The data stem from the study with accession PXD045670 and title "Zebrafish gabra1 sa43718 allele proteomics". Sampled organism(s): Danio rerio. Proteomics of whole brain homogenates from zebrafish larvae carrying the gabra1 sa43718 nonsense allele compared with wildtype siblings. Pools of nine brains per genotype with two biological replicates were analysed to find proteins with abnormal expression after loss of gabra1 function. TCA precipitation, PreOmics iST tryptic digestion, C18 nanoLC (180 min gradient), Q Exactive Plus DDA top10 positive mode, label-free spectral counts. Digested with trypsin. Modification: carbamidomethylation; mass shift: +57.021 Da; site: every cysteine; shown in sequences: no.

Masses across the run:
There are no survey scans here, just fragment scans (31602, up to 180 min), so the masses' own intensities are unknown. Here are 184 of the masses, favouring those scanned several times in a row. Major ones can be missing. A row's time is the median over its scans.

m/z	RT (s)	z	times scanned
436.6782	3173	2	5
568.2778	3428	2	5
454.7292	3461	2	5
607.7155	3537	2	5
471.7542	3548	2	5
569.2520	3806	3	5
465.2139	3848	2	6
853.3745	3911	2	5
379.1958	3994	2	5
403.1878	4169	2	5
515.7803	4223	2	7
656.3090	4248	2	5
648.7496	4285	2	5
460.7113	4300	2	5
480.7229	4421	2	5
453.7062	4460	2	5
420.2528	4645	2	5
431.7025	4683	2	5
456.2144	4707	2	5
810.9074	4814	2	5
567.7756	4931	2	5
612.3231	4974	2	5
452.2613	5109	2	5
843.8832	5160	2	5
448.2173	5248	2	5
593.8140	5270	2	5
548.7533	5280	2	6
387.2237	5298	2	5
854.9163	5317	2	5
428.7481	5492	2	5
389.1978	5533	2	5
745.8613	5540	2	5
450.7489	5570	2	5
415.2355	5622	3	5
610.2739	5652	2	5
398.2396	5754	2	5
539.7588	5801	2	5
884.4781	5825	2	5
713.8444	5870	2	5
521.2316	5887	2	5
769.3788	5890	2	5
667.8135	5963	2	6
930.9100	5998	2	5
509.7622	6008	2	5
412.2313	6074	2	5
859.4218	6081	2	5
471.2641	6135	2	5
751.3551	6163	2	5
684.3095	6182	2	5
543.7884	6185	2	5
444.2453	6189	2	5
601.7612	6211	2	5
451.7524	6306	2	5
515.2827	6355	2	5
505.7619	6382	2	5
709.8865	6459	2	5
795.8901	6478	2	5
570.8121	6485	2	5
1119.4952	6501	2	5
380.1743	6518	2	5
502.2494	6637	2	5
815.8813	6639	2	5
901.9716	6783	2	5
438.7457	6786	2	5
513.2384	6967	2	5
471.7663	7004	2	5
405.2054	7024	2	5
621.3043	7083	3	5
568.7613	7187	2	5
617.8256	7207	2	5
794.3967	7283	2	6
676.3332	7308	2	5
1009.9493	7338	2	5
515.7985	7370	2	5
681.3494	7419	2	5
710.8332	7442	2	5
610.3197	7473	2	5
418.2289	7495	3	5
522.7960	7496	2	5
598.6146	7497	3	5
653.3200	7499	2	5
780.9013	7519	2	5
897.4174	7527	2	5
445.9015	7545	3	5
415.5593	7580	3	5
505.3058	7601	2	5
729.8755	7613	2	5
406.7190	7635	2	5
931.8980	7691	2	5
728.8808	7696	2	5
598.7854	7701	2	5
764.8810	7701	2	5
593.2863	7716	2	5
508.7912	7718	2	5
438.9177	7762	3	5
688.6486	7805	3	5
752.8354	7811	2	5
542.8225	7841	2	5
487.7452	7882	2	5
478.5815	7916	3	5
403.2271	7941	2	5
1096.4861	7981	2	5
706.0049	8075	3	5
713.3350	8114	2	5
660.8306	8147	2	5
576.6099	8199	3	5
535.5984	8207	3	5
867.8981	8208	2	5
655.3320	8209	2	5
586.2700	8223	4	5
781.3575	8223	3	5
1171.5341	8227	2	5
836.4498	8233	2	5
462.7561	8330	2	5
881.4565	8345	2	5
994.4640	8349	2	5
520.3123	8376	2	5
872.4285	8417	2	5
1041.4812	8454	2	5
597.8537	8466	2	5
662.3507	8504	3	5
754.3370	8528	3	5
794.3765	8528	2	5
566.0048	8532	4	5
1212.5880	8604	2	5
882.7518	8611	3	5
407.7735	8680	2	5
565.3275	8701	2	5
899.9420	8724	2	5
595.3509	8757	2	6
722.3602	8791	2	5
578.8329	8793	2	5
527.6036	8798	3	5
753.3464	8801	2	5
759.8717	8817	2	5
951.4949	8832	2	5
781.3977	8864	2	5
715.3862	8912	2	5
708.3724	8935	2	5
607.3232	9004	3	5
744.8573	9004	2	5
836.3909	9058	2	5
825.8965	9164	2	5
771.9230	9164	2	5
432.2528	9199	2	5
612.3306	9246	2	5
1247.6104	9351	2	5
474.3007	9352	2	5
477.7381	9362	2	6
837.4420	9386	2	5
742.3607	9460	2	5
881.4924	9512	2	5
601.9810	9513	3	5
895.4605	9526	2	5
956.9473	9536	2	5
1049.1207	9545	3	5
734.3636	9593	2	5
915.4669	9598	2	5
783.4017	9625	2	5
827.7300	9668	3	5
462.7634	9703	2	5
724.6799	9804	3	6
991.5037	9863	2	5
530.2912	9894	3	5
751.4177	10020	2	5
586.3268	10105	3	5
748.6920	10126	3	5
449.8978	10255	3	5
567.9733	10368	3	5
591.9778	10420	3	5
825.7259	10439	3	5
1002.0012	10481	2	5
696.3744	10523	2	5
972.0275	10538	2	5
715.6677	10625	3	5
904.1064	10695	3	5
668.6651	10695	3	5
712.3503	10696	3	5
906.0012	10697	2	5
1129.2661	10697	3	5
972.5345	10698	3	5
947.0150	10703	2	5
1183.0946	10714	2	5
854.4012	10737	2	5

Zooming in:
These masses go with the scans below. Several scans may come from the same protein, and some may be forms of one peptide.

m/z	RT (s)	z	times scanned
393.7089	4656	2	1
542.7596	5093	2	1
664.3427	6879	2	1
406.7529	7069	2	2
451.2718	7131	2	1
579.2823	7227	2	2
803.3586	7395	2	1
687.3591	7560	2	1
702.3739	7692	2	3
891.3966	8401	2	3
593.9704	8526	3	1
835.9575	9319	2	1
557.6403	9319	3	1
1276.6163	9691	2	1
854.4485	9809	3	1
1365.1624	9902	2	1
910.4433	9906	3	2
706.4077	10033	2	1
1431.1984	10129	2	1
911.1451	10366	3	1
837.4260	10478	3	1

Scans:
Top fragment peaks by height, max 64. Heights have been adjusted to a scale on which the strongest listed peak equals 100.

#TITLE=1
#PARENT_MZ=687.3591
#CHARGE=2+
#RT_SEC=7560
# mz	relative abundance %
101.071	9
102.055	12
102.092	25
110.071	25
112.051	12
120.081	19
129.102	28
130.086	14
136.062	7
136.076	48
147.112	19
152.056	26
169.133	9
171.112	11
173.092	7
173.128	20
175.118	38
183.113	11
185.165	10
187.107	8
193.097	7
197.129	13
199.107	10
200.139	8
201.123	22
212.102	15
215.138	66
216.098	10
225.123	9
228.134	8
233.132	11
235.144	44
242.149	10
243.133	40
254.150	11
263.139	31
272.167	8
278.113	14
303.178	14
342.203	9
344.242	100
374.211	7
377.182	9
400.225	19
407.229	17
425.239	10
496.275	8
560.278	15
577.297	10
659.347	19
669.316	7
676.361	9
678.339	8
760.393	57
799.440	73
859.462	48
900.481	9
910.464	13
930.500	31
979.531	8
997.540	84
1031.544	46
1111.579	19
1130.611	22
Best hit: VYNPTPNSLNVR (fairly high, 90%)
Matched peaks: y(1) (175.12) | y(7) (799.44) | y(7)^2 (400.23) | y(8) (900.48) | y(9) (997.54) | y(10) (1111.58) | b(2) (263.14) | b(3) (377.18) | y(9)-18 (979.53) | a(2) (235.14) | Y immonium (136.08)
Further peaks fit a co-eluting peptide: EIVTAVTVQEQR [z=2] - b(2) (243.13) | y(2) (303.18) | b(3) (342.20) | y(4) (560.28) | y(5) (659.35) | y(6) (760.39) | y(7) (859.46) | y(8) (930.50) | y(9) (1031.54) | y(10) (1130.61)

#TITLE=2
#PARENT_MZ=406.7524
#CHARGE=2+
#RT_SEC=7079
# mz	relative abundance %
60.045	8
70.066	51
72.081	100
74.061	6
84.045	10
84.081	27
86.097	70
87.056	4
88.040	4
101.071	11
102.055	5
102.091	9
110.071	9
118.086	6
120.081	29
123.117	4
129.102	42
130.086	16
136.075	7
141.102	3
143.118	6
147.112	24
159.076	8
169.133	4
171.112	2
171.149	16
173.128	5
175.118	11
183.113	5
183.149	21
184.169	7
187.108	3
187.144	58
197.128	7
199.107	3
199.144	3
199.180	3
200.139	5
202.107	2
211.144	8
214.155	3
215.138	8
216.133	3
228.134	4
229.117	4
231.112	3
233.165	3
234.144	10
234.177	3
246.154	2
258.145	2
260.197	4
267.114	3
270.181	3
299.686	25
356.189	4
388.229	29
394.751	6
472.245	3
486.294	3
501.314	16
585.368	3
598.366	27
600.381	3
Best hit: TLPLGGVR (fairly high, 95%)
Matched peaks: y(1) (175.12) | y(4) (388.23) | y(5) (501.31) | y(6) (598.37) | y(6)^2 (299.69) | b(2) (215.14) | b(2)-18 (197.13) | a(1) (74.06) | a(2) (187.14) | internal LG-28 (143.12) | internal LG (171.11) | internal LP-28 (183.15) | internal LP (211.14) | internal LGG (228.13) | P immonium (70.07) | V immonium (72.08) | L/I immonium (86.10)

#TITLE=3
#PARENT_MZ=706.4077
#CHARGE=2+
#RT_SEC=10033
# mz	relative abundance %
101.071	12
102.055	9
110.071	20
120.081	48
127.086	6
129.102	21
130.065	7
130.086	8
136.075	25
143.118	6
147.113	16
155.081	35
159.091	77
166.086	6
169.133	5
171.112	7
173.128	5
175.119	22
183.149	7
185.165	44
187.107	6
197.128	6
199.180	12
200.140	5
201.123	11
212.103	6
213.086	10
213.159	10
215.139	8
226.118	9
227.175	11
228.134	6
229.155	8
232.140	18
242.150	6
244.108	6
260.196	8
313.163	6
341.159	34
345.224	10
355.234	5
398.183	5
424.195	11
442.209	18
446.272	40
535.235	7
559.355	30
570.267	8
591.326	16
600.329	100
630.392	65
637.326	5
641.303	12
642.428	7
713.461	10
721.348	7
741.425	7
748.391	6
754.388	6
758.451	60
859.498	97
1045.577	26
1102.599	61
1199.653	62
Best hit: LVPGWTQAITIGR (high, 99%)
Matched peaks: y(1) (175.12) | y(2) (232.14) | y(3) (345.22) | y(4) (446.27) | y(5) (559.36) | y(6) (630.39) | y(7) (758.45) | y(8) (859.50) | y(9) (1045.58) | y(10) (1102.60) | y(11) (1199.65) | y(11)^2 (600.33) | b(2) (213.16) | y(7)-17 (741.43) | y(11)-18^2 (591.33) | a(2) (185.17) | internal PG-28 (127.09) | internal IG-28 (143.12) | internal PG (155.08) | internal VP-28 (169.13) | internal IG (171.11) | internal VP (197.13) | internal IT (215.14) | internal GW (244.11) | internal PGW (341.16) | internal PGWT (442.21) | internal PGWTQ (570.27) | internal PGWTQA (641.30) | Q immonium (101.07) | W immonium (159.09)

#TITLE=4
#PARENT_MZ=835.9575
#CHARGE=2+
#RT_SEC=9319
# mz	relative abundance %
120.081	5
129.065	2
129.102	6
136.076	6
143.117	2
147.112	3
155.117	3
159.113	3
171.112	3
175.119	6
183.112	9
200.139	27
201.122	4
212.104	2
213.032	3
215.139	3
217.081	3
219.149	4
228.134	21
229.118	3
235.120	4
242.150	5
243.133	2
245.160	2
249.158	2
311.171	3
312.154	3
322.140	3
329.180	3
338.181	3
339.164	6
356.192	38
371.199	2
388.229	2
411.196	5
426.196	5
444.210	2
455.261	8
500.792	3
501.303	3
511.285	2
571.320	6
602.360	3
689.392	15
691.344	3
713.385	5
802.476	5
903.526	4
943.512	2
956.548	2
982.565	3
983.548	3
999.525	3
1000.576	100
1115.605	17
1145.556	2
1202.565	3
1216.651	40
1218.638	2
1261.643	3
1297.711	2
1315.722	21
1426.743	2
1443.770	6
Best hit: NLQVTDPTISTLNVR (high, 99%)
Matched peaks: y(1) (175.12) | y(3) (388.23) | y(5) (602.36) | y(6) (689.39) | y(7) (802.48) | y(8) (903.53) | y(9) (1000.58) | y(9)^2 (500.79) | y(10) (1115.61) | y(11) (1216.65) | y(12) (1315.72) | y(13) (1443.77) | b(2) (228.13) | b(3) (356.19) | b(4) (455.26) | y(3)-17 (371.20) | y(9)-18 (982.57) | y(9)-17 (983.55) | y(12)-18 (1297.71) | y(13)-17 (1426.74) | y(13)-18^2 (713.39) | b(3)-18 (338.18) | b(3)-17 (339.16) | a(2) (200.14) | internal VT-18 (183.11) | internal VT (201.12) | internal TI (215.14) | internal TD (217.08) | internal LQ (242.15) | internal QVT-18 (311.17) | internal QVT (329.18) | internal QVTD (444.21)

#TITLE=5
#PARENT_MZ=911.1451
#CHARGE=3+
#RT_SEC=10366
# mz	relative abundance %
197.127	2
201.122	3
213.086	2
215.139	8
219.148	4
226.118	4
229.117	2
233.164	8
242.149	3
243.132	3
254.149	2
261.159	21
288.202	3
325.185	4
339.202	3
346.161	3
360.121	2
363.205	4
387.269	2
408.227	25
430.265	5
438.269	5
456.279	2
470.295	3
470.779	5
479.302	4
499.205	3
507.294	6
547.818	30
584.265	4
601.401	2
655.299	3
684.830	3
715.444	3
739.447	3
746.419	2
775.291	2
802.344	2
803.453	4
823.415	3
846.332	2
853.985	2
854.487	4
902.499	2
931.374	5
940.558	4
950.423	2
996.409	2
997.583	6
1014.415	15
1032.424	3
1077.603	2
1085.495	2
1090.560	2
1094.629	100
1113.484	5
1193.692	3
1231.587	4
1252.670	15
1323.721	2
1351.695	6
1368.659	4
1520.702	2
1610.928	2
Best hit: IFFVPAAGGTEAM[Oxidation]ETVPGPQNTIVLR (high, 99%)
Matched peaks: y(2) (288.20) | y(3) (387.27) | y(5) (601.40) | y(6) (715.44) | y(8) (940.56) | y(8)^2 (470.78) | y(9) (997.58) | y(10) (1094.63) | y(10)^2 (547.82) | y(11) (1193.69) | b(2) (261.16) | b(3) (408.23) | b(4) (507.29) | b(7) (746.42) | b(8) (803.45) | b(11) (1090.56) | y(10)-17 (1077.60) | b(15)-18 (1520.70) | a(2) (233.16) | a(4) (479.30) | internal VP (197.13) | internal TV (201.12) | internal TI (215.14) | internal PQ (226.12) | internal VPG (254.15) | internal VPAA (339.20)

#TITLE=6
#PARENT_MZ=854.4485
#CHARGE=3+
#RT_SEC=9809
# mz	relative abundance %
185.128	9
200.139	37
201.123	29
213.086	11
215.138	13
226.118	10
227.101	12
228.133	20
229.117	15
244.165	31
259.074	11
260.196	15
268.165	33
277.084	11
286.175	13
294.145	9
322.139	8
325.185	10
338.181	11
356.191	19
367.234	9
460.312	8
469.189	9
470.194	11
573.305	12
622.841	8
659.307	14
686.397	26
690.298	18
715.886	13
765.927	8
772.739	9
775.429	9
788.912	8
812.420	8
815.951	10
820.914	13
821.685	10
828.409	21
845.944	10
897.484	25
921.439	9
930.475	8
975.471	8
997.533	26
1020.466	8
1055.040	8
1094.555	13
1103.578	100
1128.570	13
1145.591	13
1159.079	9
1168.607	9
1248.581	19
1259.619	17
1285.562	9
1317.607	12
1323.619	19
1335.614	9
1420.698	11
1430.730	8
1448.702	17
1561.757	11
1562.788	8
Best hit: NLQPDTVYTVSVVPVYPATEGRR (fairly high, 90%)
Matched peaks: y(10) (1145.59) | y(10)^2 (573.31) | y(11)^2 (622.84) | y(13)^2 (715.89) | y(15)^2 (815.95) | y(16)^2 (897.48) | y(18)^2 (997.53) | y(19)^2 (1055.04) | y(20)^2 (1103.58) | b(2) (228.13) | b(3) (356.19) | y(10)-17 (1128.57) | y(20)-18^2 (1094.56) | y(21)-17^2 (1159.08) | b(3)-18 (338.18) | a(2) (200.14) | internal VSV-18 (268.17) | internal VSV (286.18)

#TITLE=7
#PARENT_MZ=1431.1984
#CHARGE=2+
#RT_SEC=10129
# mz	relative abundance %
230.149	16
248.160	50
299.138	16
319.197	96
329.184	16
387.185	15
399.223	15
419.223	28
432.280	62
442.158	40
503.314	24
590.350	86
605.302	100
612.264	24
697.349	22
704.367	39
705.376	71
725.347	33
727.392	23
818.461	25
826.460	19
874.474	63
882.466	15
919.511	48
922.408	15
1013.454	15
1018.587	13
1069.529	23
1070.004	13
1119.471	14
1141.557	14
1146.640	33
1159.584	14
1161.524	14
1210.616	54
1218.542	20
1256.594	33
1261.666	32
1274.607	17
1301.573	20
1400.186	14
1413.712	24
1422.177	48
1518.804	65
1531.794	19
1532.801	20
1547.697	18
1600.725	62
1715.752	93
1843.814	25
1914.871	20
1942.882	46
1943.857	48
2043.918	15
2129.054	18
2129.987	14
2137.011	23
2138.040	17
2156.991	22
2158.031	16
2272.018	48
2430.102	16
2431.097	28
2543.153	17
Best hit: YYDLGLPYRDQTDDQVTIDSAIATK (high, 99%)
Matched peaks: y(2) (248.16) | y(3) (319.20) | y(4) (432.28) | y(5) (503.31) | y(6) (590.35) | y(7) (705.38) | y(8) (818.46) | y(9) (919.51) | y(10) (1018.59) | y(11) (1146.64) | y(12) (1261.67) | y(19) (2137.01) | y(22)^2 (1210.62) | b(3) (442.16) | b(5) (612.26) | b(6) (725.35) | b(9) (1141.56) | b(10) (1256.59) | b(13) (1600.73) | b(14) (1715.75) | b(15) (1843.81) | b(15)^2 (922.41) | b(16) (1942.88) | b(17) (2043.92) | b(18) (2156.99) | b(19) (2272.02) | b(21) (2430.10) | b(22) (2543.15) | y(2)-18 (230.15) | b(17)-18^2 (1013.45) | b(18)-18^2 (1070.00) | a(2) (299.14) | a(6) (697.35) | a(16) (1914.87) | precursor-18^2 (1422.18) | internal IDSA (387.19) | internal DLGL (399.22) | b(21) iso1 (2431.10)

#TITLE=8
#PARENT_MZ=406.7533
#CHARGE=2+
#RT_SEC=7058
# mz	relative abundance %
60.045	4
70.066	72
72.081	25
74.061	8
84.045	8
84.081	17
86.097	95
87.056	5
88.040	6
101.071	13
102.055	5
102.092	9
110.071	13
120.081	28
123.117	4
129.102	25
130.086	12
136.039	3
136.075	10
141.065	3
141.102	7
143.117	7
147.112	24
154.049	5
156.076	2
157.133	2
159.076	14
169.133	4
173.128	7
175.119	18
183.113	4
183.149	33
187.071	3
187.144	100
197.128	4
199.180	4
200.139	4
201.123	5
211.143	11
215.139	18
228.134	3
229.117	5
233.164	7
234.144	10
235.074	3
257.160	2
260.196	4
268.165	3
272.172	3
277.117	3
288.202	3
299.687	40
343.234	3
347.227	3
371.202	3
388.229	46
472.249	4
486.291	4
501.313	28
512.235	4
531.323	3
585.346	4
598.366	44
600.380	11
Same precursor as scan 2 and at about the same time. Recurring here: that scan's b(2), y(1), y(4), y(5), y(6) and y(6)^2.
Best hit: TLPLGGVR (fairly high, 95%)
Matched peaks: y(1) (175.12) | y(4) (388.23) | y(5) (501.31) | y(6) (598.37) | y(6)^2 (299.69) | b(2) (215.14) | y(2)-17 (257.16) | y(4)-17 (371.20) | b(2)-18 (197.13) | a(1) (74.06) | a(2) (187.14) | internal LP-28 (183.15) | internal LP (211.14) | internal LGG (228.13) | internal PLG (268.17) | P immonium (70.07) | V immonium (72.08) | L/I immonium (86.10)

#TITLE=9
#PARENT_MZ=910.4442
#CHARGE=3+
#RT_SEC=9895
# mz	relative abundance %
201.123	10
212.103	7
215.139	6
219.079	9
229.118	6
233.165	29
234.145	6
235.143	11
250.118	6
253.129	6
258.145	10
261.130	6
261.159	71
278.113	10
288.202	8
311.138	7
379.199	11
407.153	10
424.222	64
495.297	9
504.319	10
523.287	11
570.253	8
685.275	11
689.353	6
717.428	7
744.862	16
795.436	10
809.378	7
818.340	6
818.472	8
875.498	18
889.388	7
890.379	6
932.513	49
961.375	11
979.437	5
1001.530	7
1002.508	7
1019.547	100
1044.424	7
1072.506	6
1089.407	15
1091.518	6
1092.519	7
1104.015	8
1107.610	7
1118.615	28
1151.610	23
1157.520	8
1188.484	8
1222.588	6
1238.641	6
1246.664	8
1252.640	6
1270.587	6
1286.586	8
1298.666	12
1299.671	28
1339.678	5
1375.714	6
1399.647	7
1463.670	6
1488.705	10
Best hit: IFYVPASGGAEDM[Oxidation]EQVSGGTTNTILR (high, 99%)
Matched peaks: y(2) (288.20) | y(6) (717.43) | y(7) (818.47) | y(8) (875.50) | y(9) (932.51) | y(10) (1019.55) | y(11) (1118.62) | y(12) (1246.66) | y(13) (1375.71) | y(22)^2 (1104.02) | b(2) (261.16) | b(3) (424.22) | b(4) (523.29) | y(10)-18 (1001.53) | a(2) (233.17) | a(4) (495.30) | internal TI (215.14) | internal FY (311.14)

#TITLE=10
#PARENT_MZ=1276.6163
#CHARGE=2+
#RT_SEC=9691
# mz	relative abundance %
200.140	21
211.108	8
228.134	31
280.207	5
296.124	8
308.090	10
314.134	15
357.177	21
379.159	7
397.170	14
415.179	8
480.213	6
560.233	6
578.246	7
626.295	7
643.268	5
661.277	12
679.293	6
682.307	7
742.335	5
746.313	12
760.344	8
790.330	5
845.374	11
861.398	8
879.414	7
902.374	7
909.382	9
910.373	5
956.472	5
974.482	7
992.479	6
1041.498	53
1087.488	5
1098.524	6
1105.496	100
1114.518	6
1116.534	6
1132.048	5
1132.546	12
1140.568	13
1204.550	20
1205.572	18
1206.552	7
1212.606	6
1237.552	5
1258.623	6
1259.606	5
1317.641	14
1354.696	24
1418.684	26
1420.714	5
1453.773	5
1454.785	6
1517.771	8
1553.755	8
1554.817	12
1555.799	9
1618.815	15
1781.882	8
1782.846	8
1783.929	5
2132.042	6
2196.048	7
Best hit: NLEPDTTYTVTLVPVYHEM[Oxidation]EGK (high, 99%)
Matched peaks: y(4) (480.21) | y(6) (746.31) | y(7) (909.38) | y(9) (1105.50) | y(10) (1204.55) | y(11) (1317.64) | y(12) (1418.68) | y(13) (1517.77) | y(14) (1618.82) | y(15) (1781.88) | y(17)^2 (992.48) | y(19) (2196.05) | y(19)^2 (1098.52) | b(2) (228.13) | b(3) (357.18) | y(7)-64 (845.37) | y(9)-18 (1087.49) | y(10)-64 (1140.57) | y(12)-64 (1354.70) | y(13)-64 (1453.77) | y(14)-64 (1554.82) | y(18)-17^2 (1041.50) | y(19)-64 (2132.04) | b(2)-17 (211.11) | b(10)-18 (1116.53) | a(2) (200.14) | internal PDT-18 (296.12) | internal PDT (314.13) | internal PDTT (415.18) | internal PDTTY (578.25) | internal PVYHE (626.30) | internal PDTTYT (679.29) | y(13)-64 iso1 (1454.79)

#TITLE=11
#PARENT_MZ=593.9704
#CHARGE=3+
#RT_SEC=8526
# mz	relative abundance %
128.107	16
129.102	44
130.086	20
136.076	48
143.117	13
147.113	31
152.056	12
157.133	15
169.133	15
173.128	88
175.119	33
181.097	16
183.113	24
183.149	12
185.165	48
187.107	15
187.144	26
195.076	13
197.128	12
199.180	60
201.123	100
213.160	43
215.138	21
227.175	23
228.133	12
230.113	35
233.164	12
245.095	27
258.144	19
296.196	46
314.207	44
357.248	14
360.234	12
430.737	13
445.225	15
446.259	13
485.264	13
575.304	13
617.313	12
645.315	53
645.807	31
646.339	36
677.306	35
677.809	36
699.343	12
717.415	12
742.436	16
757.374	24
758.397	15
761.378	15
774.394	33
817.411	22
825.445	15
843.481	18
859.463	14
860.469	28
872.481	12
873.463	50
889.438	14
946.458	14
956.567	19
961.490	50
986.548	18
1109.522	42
Best hit: VTLLPM[Oxidation]YENDVEGKR (high, 99%)
Matched peaks: y(1) (175.12) | y(3) (360.23) | y(7) (817.41) | y(8) (946.46) | y(9) (1109.52) | y(11)^2 (677.31) | b(2) (201.12) | b(3) (314.21) | b(2)-18 (183.11) | b(3)-18 (296.20) | a(2) (173.13) | Y immonium (136.08) | y(11)^2 iso1 (677.81)
Further peaks fit a co-eluting peptide: SLLVQAEGIEK [z=2] - y(1) (147.11) | y(4) (446.26) | y(5) (575.30) | y(6) (646.34) | y(7) (774.39) | y(8) (873.46) | y(9) (986.55)

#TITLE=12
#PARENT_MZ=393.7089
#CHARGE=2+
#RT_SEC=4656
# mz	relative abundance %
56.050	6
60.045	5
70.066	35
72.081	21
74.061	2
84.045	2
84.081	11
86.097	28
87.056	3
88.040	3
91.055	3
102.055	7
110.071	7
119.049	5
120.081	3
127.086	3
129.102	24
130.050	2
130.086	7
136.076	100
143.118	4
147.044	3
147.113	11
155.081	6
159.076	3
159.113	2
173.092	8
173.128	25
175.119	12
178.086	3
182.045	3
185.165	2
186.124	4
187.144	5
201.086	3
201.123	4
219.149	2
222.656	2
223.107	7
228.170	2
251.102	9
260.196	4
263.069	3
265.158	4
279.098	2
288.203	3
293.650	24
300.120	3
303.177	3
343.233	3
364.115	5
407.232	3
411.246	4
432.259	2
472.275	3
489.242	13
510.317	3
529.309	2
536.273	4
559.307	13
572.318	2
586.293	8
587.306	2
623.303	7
Best hit: SIPGEAGR (fairly high, 90%)
Matched peaks: y(1) (175.12) | y(3) (303.18) | y(5) (489.24) | y(6) (586.29) | y(6)^2 (293.65) | b(2) (201.12) | a(1) (60.05) | a(2) (173.13) | P immonium (70.07) | E-18 immonium (84.05) | L/I immonium (86.10) | E immonium (102.06)

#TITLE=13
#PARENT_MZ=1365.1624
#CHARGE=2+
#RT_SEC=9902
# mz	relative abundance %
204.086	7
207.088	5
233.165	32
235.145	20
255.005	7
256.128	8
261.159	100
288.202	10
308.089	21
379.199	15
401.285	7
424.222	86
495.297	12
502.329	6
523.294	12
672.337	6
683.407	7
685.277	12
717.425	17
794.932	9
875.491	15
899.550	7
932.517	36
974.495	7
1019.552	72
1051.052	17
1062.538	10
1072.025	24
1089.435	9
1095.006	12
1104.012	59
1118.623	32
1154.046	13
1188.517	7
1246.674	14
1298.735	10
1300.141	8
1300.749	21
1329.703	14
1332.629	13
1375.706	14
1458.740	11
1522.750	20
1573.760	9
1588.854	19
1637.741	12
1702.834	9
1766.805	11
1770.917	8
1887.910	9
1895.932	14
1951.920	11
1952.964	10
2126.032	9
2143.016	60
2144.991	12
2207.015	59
The same neutral mass as scan 9, at another charge and at about the same time. Shared peaks include scan 9's y(6), y(8), y(9), y(10), y(11), y(12), y(13) and y(22)^2.
Best hit: IFYVPASGGAEDM[Oxidation]EQVSGGTTNTILR (high, 99%)
Matched peaks: y(2) (288.20) | y(3) (401.29) | y(4) (502.33) | y(6) (717.43) | y(8) (875.49) | y(9) (932.52) | y(10) (1019.55) | y(11) (1118.62) | y(12) (1246.67) | y(13) (1375.71) | y(14) (1522.75) | y(16) (1766.81) | y(19) (1951.92) | y(22) (2207.02) | y(22)^2 (1104.01) | b(2) (261.16) | b(3) (424.22) | b(4) (523.29) | y(19)-64 (1887.91) | y(22)-64 (2143.02) | y(22)-18^2 (1095.01) | a(2) (233.17) | a(4) (495.30) | internal PAS (256.13)

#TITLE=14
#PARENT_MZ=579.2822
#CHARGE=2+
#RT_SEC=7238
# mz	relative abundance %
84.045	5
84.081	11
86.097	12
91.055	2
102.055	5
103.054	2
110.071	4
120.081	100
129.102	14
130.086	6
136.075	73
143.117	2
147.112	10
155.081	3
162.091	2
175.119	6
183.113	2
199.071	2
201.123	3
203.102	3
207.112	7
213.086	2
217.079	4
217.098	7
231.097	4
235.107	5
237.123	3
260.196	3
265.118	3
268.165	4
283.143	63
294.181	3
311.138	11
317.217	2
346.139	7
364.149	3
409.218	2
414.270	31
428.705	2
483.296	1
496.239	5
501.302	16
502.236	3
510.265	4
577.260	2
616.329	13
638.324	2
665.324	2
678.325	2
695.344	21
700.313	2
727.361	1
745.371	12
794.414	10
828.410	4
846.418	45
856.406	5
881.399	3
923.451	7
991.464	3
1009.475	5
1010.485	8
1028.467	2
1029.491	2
Best hit: FSEVGQTSFR (high, 99%)
Matched peaks: y(1) (175.12) | y(3) (409.22) | y(4) (510.27) | y(5) (638.32) | y(6) (695.34) | y(7) (794.41) | y(8) (923.45) | y(9) (1010.49) | b(2) (235.11) | b(3) (364.15) | y(6)-17 (678.33) | b(2)-18 (217.10) | b(3)-18 (346.14) | a(2) (207.11) | E-18 immonium (84.05) | E immonium (102.06) | F immonium (120.08)
Further peaks fit a co-eluting peptide: FYTEDSPGLK [z=2] - y(1) (147.11) | y(2) (260.20) | b(2) (311.14) | y(3) (317.22) | y(4) (414.27) | y(5) (501.30) | y(6) (616.33) | y(7) (745.37) | y(8) (846.42) | y(9) (1009.48)

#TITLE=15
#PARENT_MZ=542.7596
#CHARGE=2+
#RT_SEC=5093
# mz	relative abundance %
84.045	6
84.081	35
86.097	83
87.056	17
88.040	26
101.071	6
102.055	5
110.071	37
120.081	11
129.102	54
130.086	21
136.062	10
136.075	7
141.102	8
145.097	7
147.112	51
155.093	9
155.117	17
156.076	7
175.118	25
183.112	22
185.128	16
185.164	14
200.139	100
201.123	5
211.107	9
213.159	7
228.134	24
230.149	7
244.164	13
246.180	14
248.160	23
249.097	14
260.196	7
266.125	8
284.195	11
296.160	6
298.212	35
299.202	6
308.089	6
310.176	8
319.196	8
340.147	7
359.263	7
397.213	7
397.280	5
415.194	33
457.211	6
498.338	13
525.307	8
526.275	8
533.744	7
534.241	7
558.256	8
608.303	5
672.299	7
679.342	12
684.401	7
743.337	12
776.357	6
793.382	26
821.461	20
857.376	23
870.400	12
Best hit: NLNANTM[Oxidation]YK (high, 99%)
Matched peaks: y(1) (147.11) | y(2) (310.18) | y(3) (457.21) | y(4) (558.26) | y(5) (672.30) | y(6) (743.34) | y(7) (857.38) | b(2) (228.13) | y(1)-18 (129.10) | y(1)-17 (130.09) | y(5)-64 (608.30) | y(6)-64 (679.34) | y(7)-64 (793.38) | b(2)-17 (211.11) | a(1) (87.06) | a(2) (200.14) | precursor-17^2 (534.24) | K-17 immonium (84.08) | L/I immonium (86.10) | Y immonium (136.08)

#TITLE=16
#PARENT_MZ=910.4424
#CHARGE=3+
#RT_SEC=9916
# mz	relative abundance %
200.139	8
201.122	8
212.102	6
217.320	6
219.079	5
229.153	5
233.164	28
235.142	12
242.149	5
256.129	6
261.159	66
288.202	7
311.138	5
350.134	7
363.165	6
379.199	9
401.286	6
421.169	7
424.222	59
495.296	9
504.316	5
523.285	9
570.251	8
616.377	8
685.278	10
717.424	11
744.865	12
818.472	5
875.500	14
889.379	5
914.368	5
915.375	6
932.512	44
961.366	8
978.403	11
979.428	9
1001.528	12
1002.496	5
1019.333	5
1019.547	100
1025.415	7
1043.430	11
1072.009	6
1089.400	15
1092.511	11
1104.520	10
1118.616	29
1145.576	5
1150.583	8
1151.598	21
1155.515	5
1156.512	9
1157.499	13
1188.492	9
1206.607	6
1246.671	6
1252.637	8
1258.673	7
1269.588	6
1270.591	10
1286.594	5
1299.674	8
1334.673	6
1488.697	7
The same neutral mass as scan 13, in a different charge state and at about the same time. Shared peaks include scan 13's y(2), y(3), y(6), y(8), y(9), y(10), y(11) and y(12).
Best hit: IFYVPASGGAEDM[Oxidation]EQVSGGTTNTILR (high, 99%)
Matched peaks: y(2) (288.20) | y(3) (401.29) | y(5) (616.38) | y(6) (717.42) | y(7) (818.47) | y(8) (875.50) | y(9) (932.51) | y(10) (1019.55) | y(11) (1118.62) | y(12) (1246.67) | b(2) (261.16) | b(3) (424.22) | y(10)-18 (1001.53) | a(2) (233.16) | internal PAS (256.13) | internal FY (311.14)

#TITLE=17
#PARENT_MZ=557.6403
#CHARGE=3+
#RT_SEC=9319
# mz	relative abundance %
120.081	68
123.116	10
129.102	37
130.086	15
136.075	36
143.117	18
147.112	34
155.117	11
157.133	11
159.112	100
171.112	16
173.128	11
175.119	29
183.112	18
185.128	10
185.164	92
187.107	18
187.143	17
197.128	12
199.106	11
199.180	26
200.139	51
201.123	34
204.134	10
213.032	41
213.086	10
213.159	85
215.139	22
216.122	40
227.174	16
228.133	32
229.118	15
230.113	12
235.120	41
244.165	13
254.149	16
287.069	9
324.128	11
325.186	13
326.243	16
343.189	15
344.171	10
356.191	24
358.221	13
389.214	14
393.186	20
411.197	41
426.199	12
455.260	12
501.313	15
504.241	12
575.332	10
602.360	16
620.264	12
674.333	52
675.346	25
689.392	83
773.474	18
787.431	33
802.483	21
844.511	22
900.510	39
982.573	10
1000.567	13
Same neutral mass as scan 4, in a different charge state and at about the same time. Shared peaks include that scan's b(2), b(3), b(4), y(1), y(5), y(6), y(7) and y(9).
Best hit: NLQVTDPTISTLNVR (high, 99%)
Matched peaks: y(1) (175.12) | y(4) (501.31) | y(5) (602.36) | y(6) (689.39) | y(7) (802.48) | y(9) (1000.57) | b(2) (228.13) | b(3) (356.19) | b(4) (455.26) | y(9)-18 (982.57) | a(2) (200.14)
Further peaks fit a co-eluting peptide: IVLLGLDNAGK [z=2] - y(1) (147.11) | y(2) (204.13) | b(2) (213.16) | b(3) (326.24) | y(4) (389.21) | y(5) (504.24) | y(8) (787.43) | y(9) (900.51)

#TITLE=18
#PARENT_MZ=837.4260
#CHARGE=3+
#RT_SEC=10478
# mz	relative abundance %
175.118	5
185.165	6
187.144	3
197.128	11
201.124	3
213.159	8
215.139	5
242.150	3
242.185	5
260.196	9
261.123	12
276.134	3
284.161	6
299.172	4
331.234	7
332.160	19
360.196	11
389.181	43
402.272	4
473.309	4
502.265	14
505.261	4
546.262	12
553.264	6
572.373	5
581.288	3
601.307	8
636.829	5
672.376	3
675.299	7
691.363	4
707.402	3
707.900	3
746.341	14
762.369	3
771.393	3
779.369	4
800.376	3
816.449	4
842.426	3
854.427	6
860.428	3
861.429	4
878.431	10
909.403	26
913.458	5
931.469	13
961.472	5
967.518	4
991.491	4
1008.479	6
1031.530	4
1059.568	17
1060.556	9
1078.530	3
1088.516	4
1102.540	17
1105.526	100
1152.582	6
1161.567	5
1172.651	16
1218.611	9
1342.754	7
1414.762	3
Best hit: GLQSDTLYTVTLIPVYAEGEGQR (fairly high, 90%)
Matched peaks: y(1) (175.12) | y(3) (360.20) | y(5) (546.26) | y(6) (675.30) | y(7) (746.34) | y(8) (909.40) | y(9) (1008.48) | y(10) (1105.53) | y(10)^2 (553.26) | y(11) (1218.61) | b(3) (299.17) | b(8) (878.43) | b(10) (1078.53) | y(10)-17 (1088.52) | y(11)-17^2 (601.31) | b(8)-18 (860.43) | b(9)-18 (961.47) | b(11)-18 (1161.57) | internal TL-28 (187.14) | internal PV (197.13) | internal TV (201.12) | internal TL (215.14) | internal LQ (242.15) | b(8)-18 iso1 (861.43)

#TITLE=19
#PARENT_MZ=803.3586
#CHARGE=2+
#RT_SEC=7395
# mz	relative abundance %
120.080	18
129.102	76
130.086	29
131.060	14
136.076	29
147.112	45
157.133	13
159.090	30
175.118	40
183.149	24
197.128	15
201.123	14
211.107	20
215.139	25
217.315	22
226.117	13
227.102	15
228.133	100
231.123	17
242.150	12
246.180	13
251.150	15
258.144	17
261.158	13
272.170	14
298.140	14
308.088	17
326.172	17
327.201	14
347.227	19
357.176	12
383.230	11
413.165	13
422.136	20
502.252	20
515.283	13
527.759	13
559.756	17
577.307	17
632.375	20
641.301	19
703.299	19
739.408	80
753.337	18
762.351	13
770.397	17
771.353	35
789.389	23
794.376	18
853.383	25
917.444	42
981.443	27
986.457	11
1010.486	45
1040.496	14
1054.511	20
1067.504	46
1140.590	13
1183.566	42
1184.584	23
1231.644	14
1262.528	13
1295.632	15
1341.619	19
Best hit: ATWEHGAPDVGM[Oxidation]YR (fairly high, 90%)
Matched peaks: y(1) (175.12) | y(5) (641.30) | y(7) (853.38) | y(9) (981.44) | y(10)^2 (559.76) | b(7) (753.34) | y(5)-64 (577.31) | y(7)-64 (789.39) | y(9)-64 (917.44) | y(10)-64^2 (527.76) | precursor-64^2 (771.35) | Y immonium (136.08) | W immonium (159.09)

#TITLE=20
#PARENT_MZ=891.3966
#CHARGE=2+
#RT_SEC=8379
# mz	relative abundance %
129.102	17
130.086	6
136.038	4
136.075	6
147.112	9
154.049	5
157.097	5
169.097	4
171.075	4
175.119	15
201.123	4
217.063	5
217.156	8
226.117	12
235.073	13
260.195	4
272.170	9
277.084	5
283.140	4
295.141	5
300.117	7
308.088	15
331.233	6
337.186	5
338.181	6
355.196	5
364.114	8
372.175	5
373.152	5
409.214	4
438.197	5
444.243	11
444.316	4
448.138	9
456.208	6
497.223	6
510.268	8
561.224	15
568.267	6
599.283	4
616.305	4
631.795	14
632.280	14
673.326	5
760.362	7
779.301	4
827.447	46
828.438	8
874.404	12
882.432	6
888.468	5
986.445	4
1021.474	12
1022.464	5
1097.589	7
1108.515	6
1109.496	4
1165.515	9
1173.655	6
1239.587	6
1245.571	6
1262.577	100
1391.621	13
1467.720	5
Best hit: GVSM[Oxidation]EPGSFNSYTAYR (high, 99%)
Matched peaks: y(1) (175.12) | y(2) (338.18) | y(3) (409.21) | y(4) (510.27) | y(5) (673.33) | y(6) (760.36) | y(7) (874.40) | y(8) (1021.47) | y(9) (1108.52) | y(10) (1165.52) | y(11) (1262.58) | y(11)^2 (631.80) | y(12) (1391.62) | b(2) (157.10) | b(3)-18 (226.12) | b(4)-18 (373.15) | b(5)-64 (456.21) | a(2) (129.10) | internal SM[Oxidation]-18 (217.06) | internal SM[Oxidation] (235.07) | internal M[Oxidation]E (277.08) | internal SM[Oxidation]E (364.11) | Y immonium (136.08)

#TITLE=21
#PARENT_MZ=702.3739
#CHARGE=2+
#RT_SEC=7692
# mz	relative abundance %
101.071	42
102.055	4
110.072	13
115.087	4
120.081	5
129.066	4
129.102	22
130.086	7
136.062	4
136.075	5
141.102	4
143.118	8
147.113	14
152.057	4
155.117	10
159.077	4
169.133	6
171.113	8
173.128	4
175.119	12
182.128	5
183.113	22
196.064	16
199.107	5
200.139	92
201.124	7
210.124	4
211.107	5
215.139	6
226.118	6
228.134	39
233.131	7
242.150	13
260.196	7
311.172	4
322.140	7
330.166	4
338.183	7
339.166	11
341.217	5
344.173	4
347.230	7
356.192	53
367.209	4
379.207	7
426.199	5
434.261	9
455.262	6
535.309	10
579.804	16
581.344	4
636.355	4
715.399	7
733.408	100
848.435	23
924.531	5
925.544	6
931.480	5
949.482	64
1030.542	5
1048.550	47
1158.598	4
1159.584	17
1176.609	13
Best hit: NLQVTDPTTSSLK (high, 99%)
Matched peaks: y(1) (147.11) | y(2) (260.20) | y(3) (347.23) | y(4) (434.26) | y(5) (535.31) | y(6) (636.36) | y(7) (733.41) | y(7)^2 (367.21) | y(8) (848.44) | y(9) (949.48) | y(10) (1048.55) | y(11) (1176.61) | b(2) (228.13) | b(3) (356.19) | b(4) (455.26) | y(1)-18 (129.10) | y(1)-17 (130.09) | y(7)-18 (715.40) | y(9)-18 (931.48) | y(10)-18 (1030.54) | y(11)-18 (1158.60) | y(11)-17 (1159.58) | y(11)-18^2 (579.80) | b(2)-18 (210.12) | b(2)-17 (211.11) | b(3)-18 (338.18) | b(3)-17 (339.17) | a(2) (200.14) | internal PT-28 (171.11) | internal VT-28 (173.13) | internal VT-18 (183.11) | internal PT (199.11) | internal VT (201.12) | internal LQ (242.15) | internal LQV (341.22) | Q immonium (101.07)

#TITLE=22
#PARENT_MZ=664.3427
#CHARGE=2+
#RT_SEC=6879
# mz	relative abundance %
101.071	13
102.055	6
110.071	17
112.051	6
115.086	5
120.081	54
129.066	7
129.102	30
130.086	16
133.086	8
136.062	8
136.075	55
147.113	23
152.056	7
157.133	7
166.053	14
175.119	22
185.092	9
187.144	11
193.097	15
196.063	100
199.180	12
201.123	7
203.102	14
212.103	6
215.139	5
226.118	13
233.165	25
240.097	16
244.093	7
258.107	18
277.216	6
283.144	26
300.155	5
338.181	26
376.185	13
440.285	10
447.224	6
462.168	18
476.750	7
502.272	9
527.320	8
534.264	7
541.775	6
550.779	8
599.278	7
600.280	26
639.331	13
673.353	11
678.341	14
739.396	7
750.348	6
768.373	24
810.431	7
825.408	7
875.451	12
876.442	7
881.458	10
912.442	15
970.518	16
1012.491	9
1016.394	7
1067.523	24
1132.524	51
Best hit: TTLSDAPDSPPVK (fairly high, 90%)
Matched peaks: y(1) (147.11) | y(4) (440.29) | y(5) (527.32) | y(7) (739.40) | y(8) (810.43) | y(10) (1012.49) | b(2) (203.10) | y(1)-18 (129.10) | y(1)-17 (130.09) | b(2)-18 (185.09)
Further peaks fit a co-eluting peptide: FIDAIEHAQQR [z=2] - y(1) (175.12) | b(3) (376.19) | b(4) (447.22) | y(4) (502.27) | y(5) (639.33) | y(6) (768.37) | y(7) (881.46) | y(9) (1067.52)

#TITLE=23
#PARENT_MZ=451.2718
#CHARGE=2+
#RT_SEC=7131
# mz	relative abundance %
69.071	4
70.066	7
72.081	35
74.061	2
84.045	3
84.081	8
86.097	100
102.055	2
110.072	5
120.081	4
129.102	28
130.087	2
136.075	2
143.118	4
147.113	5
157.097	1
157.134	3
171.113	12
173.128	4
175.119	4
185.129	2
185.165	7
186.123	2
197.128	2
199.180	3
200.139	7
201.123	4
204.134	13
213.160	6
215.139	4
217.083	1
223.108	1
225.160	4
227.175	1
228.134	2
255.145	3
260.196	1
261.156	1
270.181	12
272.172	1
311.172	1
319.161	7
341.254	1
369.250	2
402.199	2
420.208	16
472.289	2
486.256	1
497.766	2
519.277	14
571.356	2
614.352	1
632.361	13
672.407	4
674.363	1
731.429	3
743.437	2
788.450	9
Best hit: IGVLVTDGK (high, 99%)
Matched peaks: y(1) (147.11) | y(2) (204.13) | y(3) (319.16) | y(4) (420.21) | y(5) (519.28) | y(6) (632.36) | y(7) (731.43) | y(8) (788.45) | b(2) (171.11) | b(3) (270.18) | y(1)-18 (129.10) | y(1)-17 (130.09) | y(2)-18 (186.12) | y(4)-18 (402.20) | y(6)-18 (614.35) | a(2) (143.12) | internal GV (157.10) | internal VT-28 (173.13) | internal VL-28 (185.17) | internal VT (201.12) | internal VL (213.16) | internal TD (217.08) | internal GVLV (369.25) | V immonium (72.08) | T immonium (74.06) | K-17 immonium (84.08) | L/I immonium (86.10)

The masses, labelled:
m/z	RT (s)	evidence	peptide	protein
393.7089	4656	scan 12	SIPGEAGR	col12a1b
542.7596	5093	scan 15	NLNANTM[Oxidation]YK	col12a1b
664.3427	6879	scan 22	TTLSDAPDSPPVK	col12a1b
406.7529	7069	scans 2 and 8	TLPLGGVR	col12a1b
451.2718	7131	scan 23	IGVLVTDGK	col12a1b
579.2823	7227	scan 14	FSEVGQTSFR	col12a1b
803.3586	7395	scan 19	ATWEHGAPDVGM[Oxidation]YR	col12a1b
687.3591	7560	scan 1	VYNPTPNSLNVR	col12a1b
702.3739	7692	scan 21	NLQVTDPTTSSLK	col12a1b
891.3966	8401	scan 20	GVSM[Oxidation]EPGSFNSYTAYR	col12a1b
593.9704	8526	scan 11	VTLLPM[Oxidation]YENDVEGKR	col12a1b
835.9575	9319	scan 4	NLQVTDPTISTLNVR	col12a1b
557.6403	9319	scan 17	NLQVTDPTISTLNVR	col12a1b
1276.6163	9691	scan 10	NLEPDTTYTVTLVPVYHEM[Oxidation]EGK	col12a1b
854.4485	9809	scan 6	NLQPDTVYTVSVVPVYPATEGRR	col12a1b
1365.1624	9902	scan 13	IFYVPASGGAEDM[Oxidation]EQVSGGTTNTILR	col12a1b
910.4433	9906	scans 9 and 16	IFYVPASGGAEDM[Oxidation]EQVSGGTTNTILR	col12a1b
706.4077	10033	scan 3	LVPGWTQAITIGR	idh2
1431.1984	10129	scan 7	YYDLGLPYRDQTDDQVTIDSAIATK	idh2
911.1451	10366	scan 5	IFFVPAAGGTEAM[Oxidation]ETVPGPQNTIVLR	col12a1b
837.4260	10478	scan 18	GLQSDTLYTVTLIPVYAEGEGQR	col12a1b

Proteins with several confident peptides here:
- Scans 1, 2, 4, 5, 6, 8, 9, 10, 11, 12, 13, 14, 15, 16, 17, 18, 19, 20, 21, 22 and 23: 17 peptides of Collagen alpha-1(XII) chain (col12a1b, A0A8M6YUY1). These scans cover residues 1175-1187, 1304-1312, 1666-1689, 1908-1930, 1972-2020, 2027-2034, 2125-2139, 2178-2199, 2268-2291, 2396-2408, 2423-2448, 2489-2500, 3088-3103 and 3352-3359 of its 3653 residues.
- Scans 3 and 7: 2 peptides of Isocitrate dehydrogenase [NADP] (idh2, Q7ZUP6). These scans cover residues 79-103 and 158-170 of its 449 residues.